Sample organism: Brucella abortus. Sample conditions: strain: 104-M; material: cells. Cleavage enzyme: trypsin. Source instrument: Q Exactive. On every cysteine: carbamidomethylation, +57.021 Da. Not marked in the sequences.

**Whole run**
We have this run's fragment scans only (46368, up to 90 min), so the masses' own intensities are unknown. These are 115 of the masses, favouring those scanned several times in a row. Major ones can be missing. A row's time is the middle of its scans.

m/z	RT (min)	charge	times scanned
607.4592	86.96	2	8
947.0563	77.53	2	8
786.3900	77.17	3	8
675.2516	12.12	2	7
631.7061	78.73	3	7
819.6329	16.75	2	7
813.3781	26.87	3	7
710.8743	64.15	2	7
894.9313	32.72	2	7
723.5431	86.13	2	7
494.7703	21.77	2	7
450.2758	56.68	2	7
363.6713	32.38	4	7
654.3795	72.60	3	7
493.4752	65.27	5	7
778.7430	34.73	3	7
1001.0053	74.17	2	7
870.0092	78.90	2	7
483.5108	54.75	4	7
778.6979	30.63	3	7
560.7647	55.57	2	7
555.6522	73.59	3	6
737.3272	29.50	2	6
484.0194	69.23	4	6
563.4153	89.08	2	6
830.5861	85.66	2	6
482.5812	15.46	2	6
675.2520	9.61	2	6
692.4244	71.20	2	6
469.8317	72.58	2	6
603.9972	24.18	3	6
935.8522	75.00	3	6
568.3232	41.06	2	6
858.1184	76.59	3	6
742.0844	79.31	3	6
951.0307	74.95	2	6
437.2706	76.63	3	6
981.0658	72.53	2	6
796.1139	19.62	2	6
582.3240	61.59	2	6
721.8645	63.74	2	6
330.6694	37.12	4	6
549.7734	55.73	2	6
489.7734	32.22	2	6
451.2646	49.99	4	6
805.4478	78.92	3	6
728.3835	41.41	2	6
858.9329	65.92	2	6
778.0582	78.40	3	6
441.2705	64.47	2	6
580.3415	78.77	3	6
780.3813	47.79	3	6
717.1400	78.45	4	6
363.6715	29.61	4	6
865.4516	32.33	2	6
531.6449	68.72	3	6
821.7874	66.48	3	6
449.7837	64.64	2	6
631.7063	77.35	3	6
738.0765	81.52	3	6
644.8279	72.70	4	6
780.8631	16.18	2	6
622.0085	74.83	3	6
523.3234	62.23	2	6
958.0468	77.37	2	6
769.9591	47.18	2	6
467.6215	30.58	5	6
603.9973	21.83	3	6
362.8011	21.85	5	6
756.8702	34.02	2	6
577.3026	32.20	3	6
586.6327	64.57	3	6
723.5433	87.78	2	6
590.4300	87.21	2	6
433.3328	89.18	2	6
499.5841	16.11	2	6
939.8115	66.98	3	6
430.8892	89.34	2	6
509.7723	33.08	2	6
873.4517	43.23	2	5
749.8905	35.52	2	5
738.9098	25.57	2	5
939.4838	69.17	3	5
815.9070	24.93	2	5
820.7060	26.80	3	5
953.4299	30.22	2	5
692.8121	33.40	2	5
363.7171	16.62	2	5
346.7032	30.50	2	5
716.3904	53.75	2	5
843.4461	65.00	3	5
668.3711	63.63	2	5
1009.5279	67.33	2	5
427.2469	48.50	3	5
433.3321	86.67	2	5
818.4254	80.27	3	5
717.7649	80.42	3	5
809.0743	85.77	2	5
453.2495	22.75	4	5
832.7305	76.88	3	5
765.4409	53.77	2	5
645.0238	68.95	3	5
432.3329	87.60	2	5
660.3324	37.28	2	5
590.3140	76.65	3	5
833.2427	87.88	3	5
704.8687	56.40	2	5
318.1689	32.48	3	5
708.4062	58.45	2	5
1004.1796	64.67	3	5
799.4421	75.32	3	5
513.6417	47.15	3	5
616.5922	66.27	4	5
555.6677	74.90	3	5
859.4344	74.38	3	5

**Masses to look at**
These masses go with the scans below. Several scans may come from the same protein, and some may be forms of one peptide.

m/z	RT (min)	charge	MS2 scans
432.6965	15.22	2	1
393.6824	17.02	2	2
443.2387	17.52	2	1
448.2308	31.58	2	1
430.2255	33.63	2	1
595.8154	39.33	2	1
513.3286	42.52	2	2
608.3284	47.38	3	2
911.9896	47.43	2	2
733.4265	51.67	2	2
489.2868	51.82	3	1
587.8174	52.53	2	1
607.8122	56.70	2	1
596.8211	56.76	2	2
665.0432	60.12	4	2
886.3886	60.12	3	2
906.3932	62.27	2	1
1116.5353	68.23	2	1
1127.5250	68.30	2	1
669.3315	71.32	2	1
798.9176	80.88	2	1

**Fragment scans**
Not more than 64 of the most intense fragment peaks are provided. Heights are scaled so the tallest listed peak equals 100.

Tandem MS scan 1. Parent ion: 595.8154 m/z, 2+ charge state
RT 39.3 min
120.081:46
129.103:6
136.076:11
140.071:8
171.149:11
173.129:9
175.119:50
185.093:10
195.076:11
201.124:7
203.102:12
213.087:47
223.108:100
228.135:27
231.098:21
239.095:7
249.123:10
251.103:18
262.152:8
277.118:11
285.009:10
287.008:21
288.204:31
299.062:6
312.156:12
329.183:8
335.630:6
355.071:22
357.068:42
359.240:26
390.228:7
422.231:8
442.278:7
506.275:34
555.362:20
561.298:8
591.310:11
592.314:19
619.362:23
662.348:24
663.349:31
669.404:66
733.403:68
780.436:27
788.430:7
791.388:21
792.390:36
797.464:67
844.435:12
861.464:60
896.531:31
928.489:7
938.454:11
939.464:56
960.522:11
ID: ETVQNLM[Oxidation]ALR [0.99]
Labelled peaks: y1 (175.119), y2 (288.204), y3 (359.240), y4 (506.275), y5 (619.362), y6 (733.403), y7 (861.464), y8 (960.522), b2 (231.098), y4-64 (442.278), y5-64 (555.362), y6-64 (669.404), y7-64 (797.464), y7-17 (844.435), y8-64 (896.531), b2-18 (213.087), b3-18 (312.156), a2 (203.102), int(TVQ) (329.183)
Looks chimeric with: SYFEATVESR, charge 2, m/z 594.78; its peaks: b2 (251.103), y2 (262.152), y5 (591.310), y6 (662.348), y7 (791.388), y8 (938.454)

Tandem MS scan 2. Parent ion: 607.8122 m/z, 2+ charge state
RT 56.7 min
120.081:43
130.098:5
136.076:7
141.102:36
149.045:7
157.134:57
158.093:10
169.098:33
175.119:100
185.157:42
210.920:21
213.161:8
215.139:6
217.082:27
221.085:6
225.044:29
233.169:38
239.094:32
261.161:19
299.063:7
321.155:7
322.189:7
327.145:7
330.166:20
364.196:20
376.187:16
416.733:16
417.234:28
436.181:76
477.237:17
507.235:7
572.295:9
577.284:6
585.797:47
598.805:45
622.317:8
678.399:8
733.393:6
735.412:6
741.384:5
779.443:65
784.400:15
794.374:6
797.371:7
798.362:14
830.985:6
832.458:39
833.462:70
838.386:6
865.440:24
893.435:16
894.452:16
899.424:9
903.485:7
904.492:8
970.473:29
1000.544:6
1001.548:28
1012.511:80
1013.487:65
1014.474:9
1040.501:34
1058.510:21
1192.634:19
ID: unknown

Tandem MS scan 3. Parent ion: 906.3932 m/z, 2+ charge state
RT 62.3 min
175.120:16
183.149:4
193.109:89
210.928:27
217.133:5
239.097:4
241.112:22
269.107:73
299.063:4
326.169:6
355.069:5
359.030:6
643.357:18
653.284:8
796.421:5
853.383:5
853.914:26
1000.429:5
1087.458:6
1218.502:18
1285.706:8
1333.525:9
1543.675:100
ID: HMPLDMSFAESFEDR [0.99]
Labelled peaks: y1 (175.120), y5 (653.284), y7 (853.383), y8 (1000.429), y9 (1087.458), y10 (1218.502), y11 (1333.525), y13 (1543.675), b2 (269.107), a2 (241.112), int(PLD) (326.169)

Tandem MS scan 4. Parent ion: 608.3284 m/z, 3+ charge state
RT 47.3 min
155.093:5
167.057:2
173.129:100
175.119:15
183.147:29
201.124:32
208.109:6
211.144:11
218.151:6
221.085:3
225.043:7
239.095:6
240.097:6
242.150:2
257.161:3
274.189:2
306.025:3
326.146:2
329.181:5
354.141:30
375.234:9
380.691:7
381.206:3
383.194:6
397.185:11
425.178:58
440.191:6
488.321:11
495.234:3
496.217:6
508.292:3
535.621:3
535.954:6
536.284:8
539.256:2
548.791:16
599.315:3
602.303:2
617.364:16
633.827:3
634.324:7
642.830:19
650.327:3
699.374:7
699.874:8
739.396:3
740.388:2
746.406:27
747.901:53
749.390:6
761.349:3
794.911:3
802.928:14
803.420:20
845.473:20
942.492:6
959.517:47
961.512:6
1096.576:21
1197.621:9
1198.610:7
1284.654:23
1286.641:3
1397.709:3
ID: SLQPISTHNVEELTVR [0.99]
Labelled peaks: y1 (175.119), y2 (274.189), y3 (375.234), y4 (488.321), y5 (617.364), y6 (746.406), y7 (845.473), y8 (959.517), y9 (1096.576), y9(2+) (548.791), y10 (1197.621), y10(2+) (599.315), y11 (1284.654), y11(2+) (642.830), y12(2+) (699.374), y13(2+) (747.901), b2 (201.124), b3 (329.181), y2-17 (257.161), y8-17 (942.492), y11-18(2+) (633.827), y11-17(2+) (634.324), y14-18(2+) (802.928), y14-17(2+) (803.420), a2 (173.129), int(PI) (211.144), int(LQ) (242.150), int(STH) (326.146), int(STHN) (440.191), int(PISTH) (536.284), int(PISTHN) (650.327), y12(2+)+i (699.874)

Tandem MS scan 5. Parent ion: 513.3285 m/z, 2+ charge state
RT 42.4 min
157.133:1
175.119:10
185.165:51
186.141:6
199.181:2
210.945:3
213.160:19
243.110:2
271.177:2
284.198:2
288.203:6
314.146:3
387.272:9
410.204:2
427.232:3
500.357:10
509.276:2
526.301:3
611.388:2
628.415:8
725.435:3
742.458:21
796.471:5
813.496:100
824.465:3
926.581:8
ID: VIANQLVIR [0.99]
Labelled peaks: y1 (175.119), y2 (288.203), y3 (387.272), y4 (500.357), y5 (628.415), y6 (742.458), y7 (813.496), y8 (926.581), b2 (213.160), b3 (284.198), b5 (526.301), y2-17 (271.177), y5-17 (611.388), y6-17 (725.435), y7-17 (796.471), b5-17 (509.276), a2 (185.165), int(NQ) (243.110), int(ANQ) (314.146), int(IANQ) (427.232)

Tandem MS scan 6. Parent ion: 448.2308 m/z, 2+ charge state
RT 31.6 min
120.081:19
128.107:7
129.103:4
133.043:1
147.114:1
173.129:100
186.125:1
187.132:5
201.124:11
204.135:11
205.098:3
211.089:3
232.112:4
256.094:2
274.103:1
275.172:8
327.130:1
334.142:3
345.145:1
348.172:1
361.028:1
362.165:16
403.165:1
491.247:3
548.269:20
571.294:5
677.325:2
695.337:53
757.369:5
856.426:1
ID: SIFGESAGK [0.99]
Labelled peaks: y1 (147.114), y2 (204.135), y3 (275.172), y5 (491.247), y6 (548.269), y7 (695.337), y7(2+) (348.172), b2 (201.124), y1-18 (129.103), y2-18 (186.125), y7-18 (677.325), a2 (173.129), int(FG) (205.098), int(GES-18) (256.094), int(GES) (274.103), int(FGE) (334.142), immonium F (120.081)

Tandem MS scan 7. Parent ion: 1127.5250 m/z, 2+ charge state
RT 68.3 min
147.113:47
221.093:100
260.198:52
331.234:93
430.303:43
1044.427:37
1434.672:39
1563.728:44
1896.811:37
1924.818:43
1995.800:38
ID: GYLEDLESDTSNTETFVALK and a sodium ion in place of a proton (+21.982 Da), position not fixed by the fragments [0.40] or another sequence or form [0.60]
Labelled peaks: y1 (147.113), y2 (260.198), y3 (331.234), y4 (430.303), y13 (1434.672), y14 (1563.728), b2 (221.093), b9 (1044.427)

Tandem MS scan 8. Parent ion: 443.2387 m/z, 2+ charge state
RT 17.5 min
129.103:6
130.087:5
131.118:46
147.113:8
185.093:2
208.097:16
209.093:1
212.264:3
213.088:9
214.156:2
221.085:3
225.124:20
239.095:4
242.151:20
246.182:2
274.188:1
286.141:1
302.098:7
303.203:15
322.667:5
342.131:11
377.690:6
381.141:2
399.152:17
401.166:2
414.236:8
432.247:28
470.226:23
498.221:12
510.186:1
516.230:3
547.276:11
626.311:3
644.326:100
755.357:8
ID: LQPDEGVK [0.99]
Labelled peaks: y1 (147.113), y2 (246.182), y3 (303.203), y4 (432.247), y5 (547.276), y6 (644.326), y6(2+) (322.667), b2 (242.151), y1-18 (129.103), y1-17 (130.087), y4-18 (414.236), y6-18 (626.311), y7-17 (755.357), y7-18(2+) (377.690), b2-17 (225.124), a2 (214.156), int(PD-28) (185.093), int(PD) (213.088), int(EGV) (286.141), int(DEG) (302.098), int(PDE) (342.131), int(PDEG) (399.152), int(DEGV) (401.166), int(PDEGV) (498.221)

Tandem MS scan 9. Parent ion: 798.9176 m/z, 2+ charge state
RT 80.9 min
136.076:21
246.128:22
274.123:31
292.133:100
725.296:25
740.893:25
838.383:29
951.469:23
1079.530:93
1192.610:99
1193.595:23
ID: DMVQNHILQLLCL [0.99]
Labelled peaks: y2 (292.133), b6 (725.296), b7 (838.383), b8 (951.469), b9 (1079.530), b10 (1192.610), y2-18 (274.123)

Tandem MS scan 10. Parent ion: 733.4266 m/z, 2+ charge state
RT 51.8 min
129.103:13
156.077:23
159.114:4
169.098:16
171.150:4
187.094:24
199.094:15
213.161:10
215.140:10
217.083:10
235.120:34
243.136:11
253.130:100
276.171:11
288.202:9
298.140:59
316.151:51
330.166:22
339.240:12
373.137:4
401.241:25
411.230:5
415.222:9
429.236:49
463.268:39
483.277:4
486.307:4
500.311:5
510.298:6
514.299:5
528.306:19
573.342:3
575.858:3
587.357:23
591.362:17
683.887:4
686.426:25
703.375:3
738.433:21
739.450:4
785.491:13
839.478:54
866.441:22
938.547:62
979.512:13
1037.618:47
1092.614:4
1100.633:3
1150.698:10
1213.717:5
ID: VSEIVVTFKPIPH [0.99]
Labelled peaks: y1 (156.077), y2 (253.130), y4 (463.268), y5 (591.362), y6 (738.433), y7 (839.478), y8 (938.547), y9 (1037.618), y10 (1150.698), y10(2+) (575.858), y12(2+) (683.887), b3 (316.151), b4 (429.236), b5 (528.306), b10 (1100.633), b11 (1213.717), y2-18 (235.120), b2-18 (169.098), b3-18 (298.140), b4-18 (411.230), b5-18 (510.298), a2 (159.114), a4 (401.241), a5 (500.311), int(IV) (213.161), int(EI-28) (215.140), int(SE) (217.083), int(EI) (243.136), int(FK) (276.171), int(SEI) (330.166), int(KPI) (339.240), int(FKPI) (486.307)

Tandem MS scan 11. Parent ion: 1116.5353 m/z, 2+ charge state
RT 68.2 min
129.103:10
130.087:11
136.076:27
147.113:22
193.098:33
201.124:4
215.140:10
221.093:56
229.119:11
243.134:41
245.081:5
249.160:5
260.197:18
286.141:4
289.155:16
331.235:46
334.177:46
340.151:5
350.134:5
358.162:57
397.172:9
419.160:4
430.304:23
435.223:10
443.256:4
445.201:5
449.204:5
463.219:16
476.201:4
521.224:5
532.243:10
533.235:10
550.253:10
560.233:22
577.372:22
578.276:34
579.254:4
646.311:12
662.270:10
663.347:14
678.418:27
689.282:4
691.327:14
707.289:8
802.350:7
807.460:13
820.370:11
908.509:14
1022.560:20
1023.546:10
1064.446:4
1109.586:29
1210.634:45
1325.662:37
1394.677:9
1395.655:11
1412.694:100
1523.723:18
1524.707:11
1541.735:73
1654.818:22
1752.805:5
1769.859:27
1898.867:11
ID: GYLEDLESDTSNTETFVALK [0.99]
Labelled peaks: y1 (147.113), y2 (260.197), y3 (331.235), y4 (430.304), y5 (577.372), y6 (678.418), y7 (807.460), y8 (908.509), y9 (1022.560), y10 (1109.586), y11 (1210.634), y12 (1325.662), y13 (1412.694), y14 (1541.735), y15 (1654.818), y16 (1769.859), b2 (221.093), b3 (334.177), b4 (463.219), b6 (691.327), b7 (820.370), y1-18 (129.103), y1-17 (130.087), y13-18 (1394.677), y13-17 (1395.655), y14-18 (1523.723), y14-17 (1524.707), b5-18 (560.233), a2 (193.098), a4 (435.223), int(DL-28) (201.124), int(LE-28) (215.140), int(DL) (229.119), int(LE) (243.134), int(LED-18) (340.151), int(LED) (358.162), int(YLED) (521.224), immonium Y (136.076)

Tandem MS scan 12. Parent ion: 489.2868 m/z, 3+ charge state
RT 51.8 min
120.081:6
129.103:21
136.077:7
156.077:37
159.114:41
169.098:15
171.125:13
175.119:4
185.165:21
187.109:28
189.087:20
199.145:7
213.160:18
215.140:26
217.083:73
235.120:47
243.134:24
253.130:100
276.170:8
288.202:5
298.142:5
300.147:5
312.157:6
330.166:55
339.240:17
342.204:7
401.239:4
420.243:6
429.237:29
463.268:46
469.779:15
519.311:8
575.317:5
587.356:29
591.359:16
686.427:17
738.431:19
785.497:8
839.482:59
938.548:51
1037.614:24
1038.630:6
The same neutral mass as scan 10, at another charge and at about the same time. The peaks in common include that scan's y1, y2, y4, y5, y6, y7, y8 and y9.
ID: VSEIVVTFKPIPH [0.99]
Labelled peaks: y1 (156.077), y2 (253.130), y4 (463.268), y5 (591.359), y6 (738.431), y7 (839.482), y7(2+) (420.243), y8 (938.548), y8(2+) (469.779), y9 (1037.614), y9(2+) (519.311), b2 (187.109), b4 (429.237), y2-18 (235.120), b2-18 (169.098), b3-18 (298.142), a2 (159.114), a4 (401.239), int(IV-28) (185.165), int(SE-28) (189.087), int(VV) (199.145), int(IV) (213.160), int(EI-28) (215.140), int(SE) (217.083), int(EI) (243.134), int(FK) (276.170), int(SEI-18) (312.157), int(SEI) (330.166), int(KPI) (339.240), int(EIV) (342.204), immonium F (120.081)

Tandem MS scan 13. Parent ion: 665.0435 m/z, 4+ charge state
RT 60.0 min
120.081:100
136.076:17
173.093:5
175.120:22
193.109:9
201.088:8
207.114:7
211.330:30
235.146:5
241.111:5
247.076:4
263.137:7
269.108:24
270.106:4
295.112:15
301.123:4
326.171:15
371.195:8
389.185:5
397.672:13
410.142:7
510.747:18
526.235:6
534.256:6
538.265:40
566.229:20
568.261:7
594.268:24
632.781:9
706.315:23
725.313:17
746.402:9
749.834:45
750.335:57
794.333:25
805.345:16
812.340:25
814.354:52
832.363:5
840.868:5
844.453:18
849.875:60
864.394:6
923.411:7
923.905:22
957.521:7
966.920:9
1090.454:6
ID: HMPLDMSFAESFEDRNPDAYER [0.99]
Labelled peaks: y1 (175.120), y4 (538.265), y6 (750.335), y7 (864.394), y8(2+) (510.747), y9(2+) (568.261), y10(2+) (632.781), y11(2+) (706.315), y12(2+) (749.834), y13(2+) (814.354), y14(2+) (849.875), y15(2+) (923.411), y16(2+) (966.920), b2 (269.108), b5 (594.268), b6 (725.313), b7 (812.340), y13-18(2+) (805.345), y14-18(2+) (840.868), b7-18 (794.333), b7-18(2+) (397.672), a2 (241.111), int(AE-28) (173.093), int(AE) (201.088), int(DM) (247.076), int(PLD) (326.171), immonium F (120.081), immonium Y (136.076)

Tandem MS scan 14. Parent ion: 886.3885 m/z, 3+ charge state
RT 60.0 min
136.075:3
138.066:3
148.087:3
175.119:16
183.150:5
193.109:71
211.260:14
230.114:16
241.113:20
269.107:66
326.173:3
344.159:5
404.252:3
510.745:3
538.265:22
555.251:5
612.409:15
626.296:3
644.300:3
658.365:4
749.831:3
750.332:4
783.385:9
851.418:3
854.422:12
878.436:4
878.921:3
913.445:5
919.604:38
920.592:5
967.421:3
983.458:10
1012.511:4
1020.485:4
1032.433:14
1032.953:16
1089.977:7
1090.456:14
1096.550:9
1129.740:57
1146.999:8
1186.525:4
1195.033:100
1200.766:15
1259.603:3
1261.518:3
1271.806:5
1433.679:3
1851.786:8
The same neutral mass as scan 13, at another charge and at about the same time. Shared peaks include scan 13's b2, y1, y4, y6, y8(2+) and y12(2+).
ID: HMPLDMSFAESFEDRNPDAYER [0.90]
Labelled peaks: y1 (175.119), y4 (538.265), y6 (750.332), y8 (1020.485), y8(2+) (510.745), y12(2+) (749.831), y17(2+) (1032.433), y18(2+) (1089.977), y20(2+) (1195.033), b2 (269.107), y20-17(2+) (1186.525), a2 (241.113), int(PLD) (326.173), immonium Y (136.075)
Looks chimeric with: TFHLGGTAQVVDSSYLEASYEGTVK, charge 3, m/z 887.10; its peaks: y4 (404.252), y7 (783.385), y8 (854.422), y10 (1096.550), y13 (1433.679)

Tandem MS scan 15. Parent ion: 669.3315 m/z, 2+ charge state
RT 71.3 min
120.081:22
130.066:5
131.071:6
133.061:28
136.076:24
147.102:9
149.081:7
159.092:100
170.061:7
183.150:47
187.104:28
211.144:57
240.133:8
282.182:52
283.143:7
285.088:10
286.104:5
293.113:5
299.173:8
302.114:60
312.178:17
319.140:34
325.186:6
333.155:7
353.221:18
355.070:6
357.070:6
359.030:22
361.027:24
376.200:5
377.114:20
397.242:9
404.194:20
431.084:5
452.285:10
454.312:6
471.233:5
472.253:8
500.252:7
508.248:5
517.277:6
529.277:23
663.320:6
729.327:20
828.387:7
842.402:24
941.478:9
ID: FANALYEPLWN [0.99]
Labelled peaks: y1 (133.061), y2 (319.140), y4 (529.277), b3 (333.155), b4 (404.194), b5 (517.277), y2-17 (302.114), b5-17 (500.252), b6-17 (663.320), a4 (376.200), int(PL-28) (183.150), int(PL) (211.144), int(YE) (293.113), int(NAL) (299.173), immonium F (120.081), immonium Y (136.076), immonium W (159.092)

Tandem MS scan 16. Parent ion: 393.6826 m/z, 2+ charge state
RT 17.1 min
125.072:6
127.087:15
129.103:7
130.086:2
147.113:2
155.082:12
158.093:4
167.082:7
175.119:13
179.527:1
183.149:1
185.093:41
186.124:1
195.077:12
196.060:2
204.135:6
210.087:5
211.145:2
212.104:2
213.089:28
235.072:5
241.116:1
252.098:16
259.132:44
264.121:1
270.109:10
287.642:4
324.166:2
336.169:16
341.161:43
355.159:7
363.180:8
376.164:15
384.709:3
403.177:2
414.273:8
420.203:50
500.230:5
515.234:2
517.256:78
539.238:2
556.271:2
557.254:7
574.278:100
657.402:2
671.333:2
ID: DPGPGGMR [0.99]
Labelled peaks: y1 (175.119), y3 (363.180), y4 (420.203), y5 (517.256), y5(2+) (259.132), y6 (574.278), y6(2+) (287.642), y7 (671.333), y7(2+) (336.169), b2 (213.089), b3 (270.109), y1-17 (158.093), y4-17 (403.177), y5-17 (500.230), y6-17 (557.254), b2-18 (195.077), b3-18 (252.098), a2 (185.093), int(PG-28) (127.087), int(PG) (155.082), int(GPG) (212.104)

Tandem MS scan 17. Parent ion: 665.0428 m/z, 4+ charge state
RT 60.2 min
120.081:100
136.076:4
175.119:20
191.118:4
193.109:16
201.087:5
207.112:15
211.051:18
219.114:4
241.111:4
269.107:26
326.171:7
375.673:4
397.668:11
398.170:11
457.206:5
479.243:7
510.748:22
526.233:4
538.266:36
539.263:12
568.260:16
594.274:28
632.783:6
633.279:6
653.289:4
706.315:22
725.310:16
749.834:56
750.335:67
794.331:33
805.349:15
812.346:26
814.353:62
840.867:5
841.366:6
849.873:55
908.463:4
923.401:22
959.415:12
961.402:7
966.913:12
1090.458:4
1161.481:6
The same neutral mass as scan 14, in a different charge state and at about the same time. Recurring here: that scan's b2, y1, y4, y6, y8(2+) and y12(2+).
ID: HMPLDMSFAESFEDRNPDAYER [0.99]
Labelled peaks: y1 (175.119), y4 (538.266), y5 (653.289), y6 (750.335), y6(2+) (375.673), y8(2+) (510.748), y9(2+) (568.260), y10(2+) (632.783), y11(2+) (706.315), y12(2+) (749.834), y13(2+) (814.353), y14(2+) (849.873), y15(2+) (923.401), y16(2+) (966.913), b2 (269.107), b4 (479.243), b5 (594.274), b6 (725.310), b7 (812.346), b8 (959.415), y13-18(2+) (805.349), y14-18(2+) (840.867), y14-17(2+) (841.366), b7-18 (794.331), b7-18(2+) (397.668), a2 (241.111), int(FA-28) (191.118), int(AE) (201.087), int(FA) (219.114), int(PLD) (326.171), int(NPDA) (398.170), immonium F (120.081), immonium Y (136.076), y10(2+)+i (633.279)

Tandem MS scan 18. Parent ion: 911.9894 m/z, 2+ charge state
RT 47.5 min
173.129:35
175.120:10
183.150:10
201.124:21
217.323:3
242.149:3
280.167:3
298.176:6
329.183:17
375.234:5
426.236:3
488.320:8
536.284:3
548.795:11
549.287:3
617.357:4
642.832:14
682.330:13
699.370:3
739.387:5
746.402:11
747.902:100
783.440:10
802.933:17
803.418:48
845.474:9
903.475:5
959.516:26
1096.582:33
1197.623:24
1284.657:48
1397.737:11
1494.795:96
The same neutral mass as scan 4, at another charge and at about the same time. The peaks in common include that scan's y8, y9, y9(2+), y10, y11, y11(2+), y12(2+) and y13(2+).
ID: SLQPISTHNVEELTVR [0.99]
Labelled peaks: y1 (175.120), y3 (375.234), y4 (488.320), y5 (617.357), y6 (746.402), y7 (845.474), y8 (959.516), y9 (1096.582), y9(2+) (548.795), y10 (1197.623), y11 (1284.657), y11(2+) (642.832), y12 (1397.737), y12(2+) (699.370), y13 (1494.795), y13(2+) (747.902), b2 (201.124), b3 (329.183), b4 (426.236), y13-17(2+) (739.387), y14-18(2+) (802.933), y14-17(2+) (803.418), a2 (173.129), p-17(2+) (903.475), int(LQ) (242.149), int(PIS-18) (280.167), int(PIS) (298.176), int(PISTH) (536.284)

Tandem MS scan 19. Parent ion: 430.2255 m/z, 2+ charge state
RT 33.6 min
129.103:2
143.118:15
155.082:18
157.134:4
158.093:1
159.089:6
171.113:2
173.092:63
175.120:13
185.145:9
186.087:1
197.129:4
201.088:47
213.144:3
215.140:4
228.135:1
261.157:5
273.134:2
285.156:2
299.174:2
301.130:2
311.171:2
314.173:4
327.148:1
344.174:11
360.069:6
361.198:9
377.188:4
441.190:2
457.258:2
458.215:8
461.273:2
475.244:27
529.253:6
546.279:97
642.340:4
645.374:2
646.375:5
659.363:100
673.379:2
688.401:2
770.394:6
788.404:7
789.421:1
ID: AEIANWR [0.99]
Labelled peaks: y1 (175.120), y2 (361.198), y3 (475.244), y4 (546.279), y5 (659.363), y6 (788.404), b2 (201.088), b3 (314.173), y1-17 (158.093), y2-17 (344.174), y3-17 (458.215), y4-17 (529.253), y5-17 (642.340), y6-18 (770.394), a2 (173.092), int(AN) (186.087), int(NW-28) (273.134), int(IAN) (299.174), int(NW) (301.130), immonium W (159.089)

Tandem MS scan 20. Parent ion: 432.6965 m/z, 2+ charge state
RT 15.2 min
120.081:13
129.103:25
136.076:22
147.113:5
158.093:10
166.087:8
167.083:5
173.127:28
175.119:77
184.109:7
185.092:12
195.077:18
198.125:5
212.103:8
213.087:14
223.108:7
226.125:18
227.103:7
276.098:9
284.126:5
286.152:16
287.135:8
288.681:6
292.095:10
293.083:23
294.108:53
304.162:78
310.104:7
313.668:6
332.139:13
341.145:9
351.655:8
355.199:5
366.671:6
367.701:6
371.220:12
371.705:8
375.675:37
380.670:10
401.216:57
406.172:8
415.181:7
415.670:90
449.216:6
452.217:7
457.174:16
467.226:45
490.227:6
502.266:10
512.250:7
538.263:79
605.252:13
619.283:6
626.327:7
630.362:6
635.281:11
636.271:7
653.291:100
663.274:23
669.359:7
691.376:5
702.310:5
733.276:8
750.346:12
Against scan 17, the neutral mass is about 1792.76 Da lighter. Shared peaks include that scan's y1, y4, y5, y6 and y6(2+).
ID: NPDAYER [0.99]
Labelled peaks: y1 (175.119), y2 (304.162), y3 (467.226), y4 (538.263), y5 (653.291), y6 (750.346), y6(2+) (375.675), b2 (212.103), y1-17 (158.093), y2-18 (286.152), y2-17 (287.135), y3-18 (449.216), y5-18 (635.281), y6-18(2+) (366.671), b2-17 (195.077), b3-17 (310.104), a2 (184.109), int(PD-28) (185.092), int(PD) (213.087), int(PDA) (284.126), immonium Y (136.076)

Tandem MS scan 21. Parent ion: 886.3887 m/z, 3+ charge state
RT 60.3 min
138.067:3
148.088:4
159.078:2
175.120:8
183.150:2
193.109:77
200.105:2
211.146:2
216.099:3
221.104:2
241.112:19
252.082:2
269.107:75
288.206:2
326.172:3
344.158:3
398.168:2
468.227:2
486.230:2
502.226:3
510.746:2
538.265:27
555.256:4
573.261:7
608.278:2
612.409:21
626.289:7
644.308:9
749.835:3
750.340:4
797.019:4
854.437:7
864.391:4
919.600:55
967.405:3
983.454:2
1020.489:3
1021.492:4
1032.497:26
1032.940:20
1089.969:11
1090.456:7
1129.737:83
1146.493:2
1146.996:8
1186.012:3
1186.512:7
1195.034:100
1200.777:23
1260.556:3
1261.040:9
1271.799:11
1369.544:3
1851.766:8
The same precursor as scan 14 and at about the same time. Recurring here: that scan's y1, y4, y6, y8, y8(2+), y12(2+), y18(2+) and y20(2+).
ID: HMPLDMSFAESFEDRNPDAYER [0.90]
Labelled peaks: y1 (175.120), y4 (538.265), y6 (750.340), y7 (864.391), y8 (1020.489), y8(2+) (510.746), y12(2+) (749.835), y18(2+) (1089.969), y19(2+) (1146.493), y20(2+) (1195.034), y20(3+) (797.019), y21(2+) (1260.556), b2 (269.107), y8-17(2+) (502.226), y20-18(2+) (1186.012), y20-17(2+) (1186.512), a2 (241.112), int(PLD) (326.172), int(NPDA) (398.168), y8+i (1021.492)

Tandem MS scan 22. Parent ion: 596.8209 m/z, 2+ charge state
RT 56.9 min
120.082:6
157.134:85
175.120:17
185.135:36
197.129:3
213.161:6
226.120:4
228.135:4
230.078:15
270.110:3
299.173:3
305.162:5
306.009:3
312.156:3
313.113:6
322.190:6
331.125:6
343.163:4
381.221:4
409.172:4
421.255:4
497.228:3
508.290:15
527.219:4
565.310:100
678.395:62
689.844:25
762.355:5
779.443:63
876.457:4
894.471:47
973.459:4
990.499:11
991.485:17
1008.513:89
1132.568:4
ID: ALNDTLGSVFR [0.99]
Labelled peaks: y1 (175.120), y2 (322.190), y3 (421.255), y4 (508.290), y5 (565.310), y6 (678.395), y7 (779.443), y8 (894.471), y9 (1008.513), b3 (299.173), y2-17 (305.162), y7-18(2+) (381.221), y8-18 (876.457), y9-18 (990.499), y9-17 (991.485), a2 (157.134), int(LN) (228.135), int(ND) (230.078), int(NDT-18) (313.113), int(NDT) (331.125), int(LND) (343.163), immonium F (120.082)

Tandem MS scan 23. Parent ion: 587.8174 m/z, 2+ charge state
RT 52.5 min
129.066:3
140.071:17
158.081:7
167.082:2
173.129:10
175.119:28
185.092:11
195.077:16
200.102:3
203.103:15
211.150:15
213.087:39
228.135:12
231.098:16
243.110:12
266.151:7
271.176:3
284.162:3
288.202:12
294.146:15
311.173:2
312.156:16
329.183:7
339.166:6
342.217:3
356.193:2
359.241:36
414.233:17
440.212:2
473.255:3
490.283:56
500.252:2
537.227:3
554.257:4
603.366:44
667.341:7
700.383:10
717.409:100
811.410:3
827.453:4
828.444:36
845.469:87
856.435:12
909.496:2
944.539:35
Compared with scan 1, this peptide measures about 16.00 Da lighter. Shared peaks include that scan's b2, y1, y2 and y3. Shifted by that mass: that scan's y4 to 490.283, y5 to 603.366, y6 to 717.409, y7 to 845.469, y8 to 944.539.
ID: ETVQNLMALR [0.99]
Labelled peaks: y1 (175.119), y2 (288.202), y3 (359.241), y4 (490.283), y5 (603.366), y6 (717.409), y7 (845.469), y8 (944.539), b2 (231.098), y2-17 (271.176), y3-17 (342.217), y4-17 (473.255), y6-17 (700.383), y7-17 (828.444), b2-18 (213.087), b3-18 (312.156), b4-18 (440.212), b5-18 (554.257), b6-18 (667.341), a2 (203.103), int(VQ) (228.135), int(QN) (243.110), int(TVQ-18) (311.173), int(TVQ) (329.183), int(QNL) (356.193)

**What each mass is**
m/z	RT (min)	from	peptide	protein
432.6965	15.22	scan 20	NPDAYER	zwf
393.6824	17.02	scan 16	DPGPGGMR	zwf
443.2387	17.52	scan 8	LQPDEGVK	zwf
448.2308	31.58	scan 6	SIFGESAGK	zwf
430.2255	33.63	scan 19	AEIANWR	zwf
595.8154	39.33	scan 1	ETVQNLM[Oxidation]ALR	zwf
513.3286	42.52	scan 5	VIANQLVIR	zwf
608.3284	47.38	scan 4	SLQPISTHNVEELTVR	zwf
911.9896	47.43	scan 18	SLQPISTHNVEELTVR	zwf
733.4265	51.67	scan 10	VSEIVVTFKPIPH	zwf
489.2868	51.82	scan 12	VSEIVVTFKPIPH	zwf
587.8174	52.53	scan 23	ETVQNLMALR	zwf
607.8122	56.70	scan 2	unknown	-
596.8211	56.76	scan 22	ALNDTLGSVFR	zwf
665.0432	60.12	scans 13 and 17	HMPLDMSFAESFEDRNPDAYER	zwf
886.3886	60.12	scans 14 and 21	HMPLDMSFAESFEDRNPDAYER	zwf
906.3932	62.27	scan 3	HMPLDMSFAESFEDR	zwf
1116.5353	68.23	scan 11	GYLEDLESDTSNTETFVALK	zwf
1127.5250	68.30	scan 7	GYLEDLESDTSNTETFVALK + a sodium ion in place of a proton (+21.982 Da) (site open) (only a guess)	zwf, if the peptide is right
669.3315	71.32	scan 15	FANALYEPLWN	zwf
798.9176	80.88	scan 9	DMVQNHILQLLCL	zwf

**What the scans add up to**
- Scans 1, 3, 4, 5, 6, 8, 9, 10, 11, 12, 13, 14, 15, 16, 17, 18, 19, 20, 21, 22 and 23: 15 peptides of Glucose-6-phosphate 1-dehydrogenase (zwf, Q578Q7). These scans cover residues 161-171, 185-205, 237-249, 273-288, 303-329, 347-385, 392-399 and 402-423 of its 491 residues. Scan 7 may belong here too.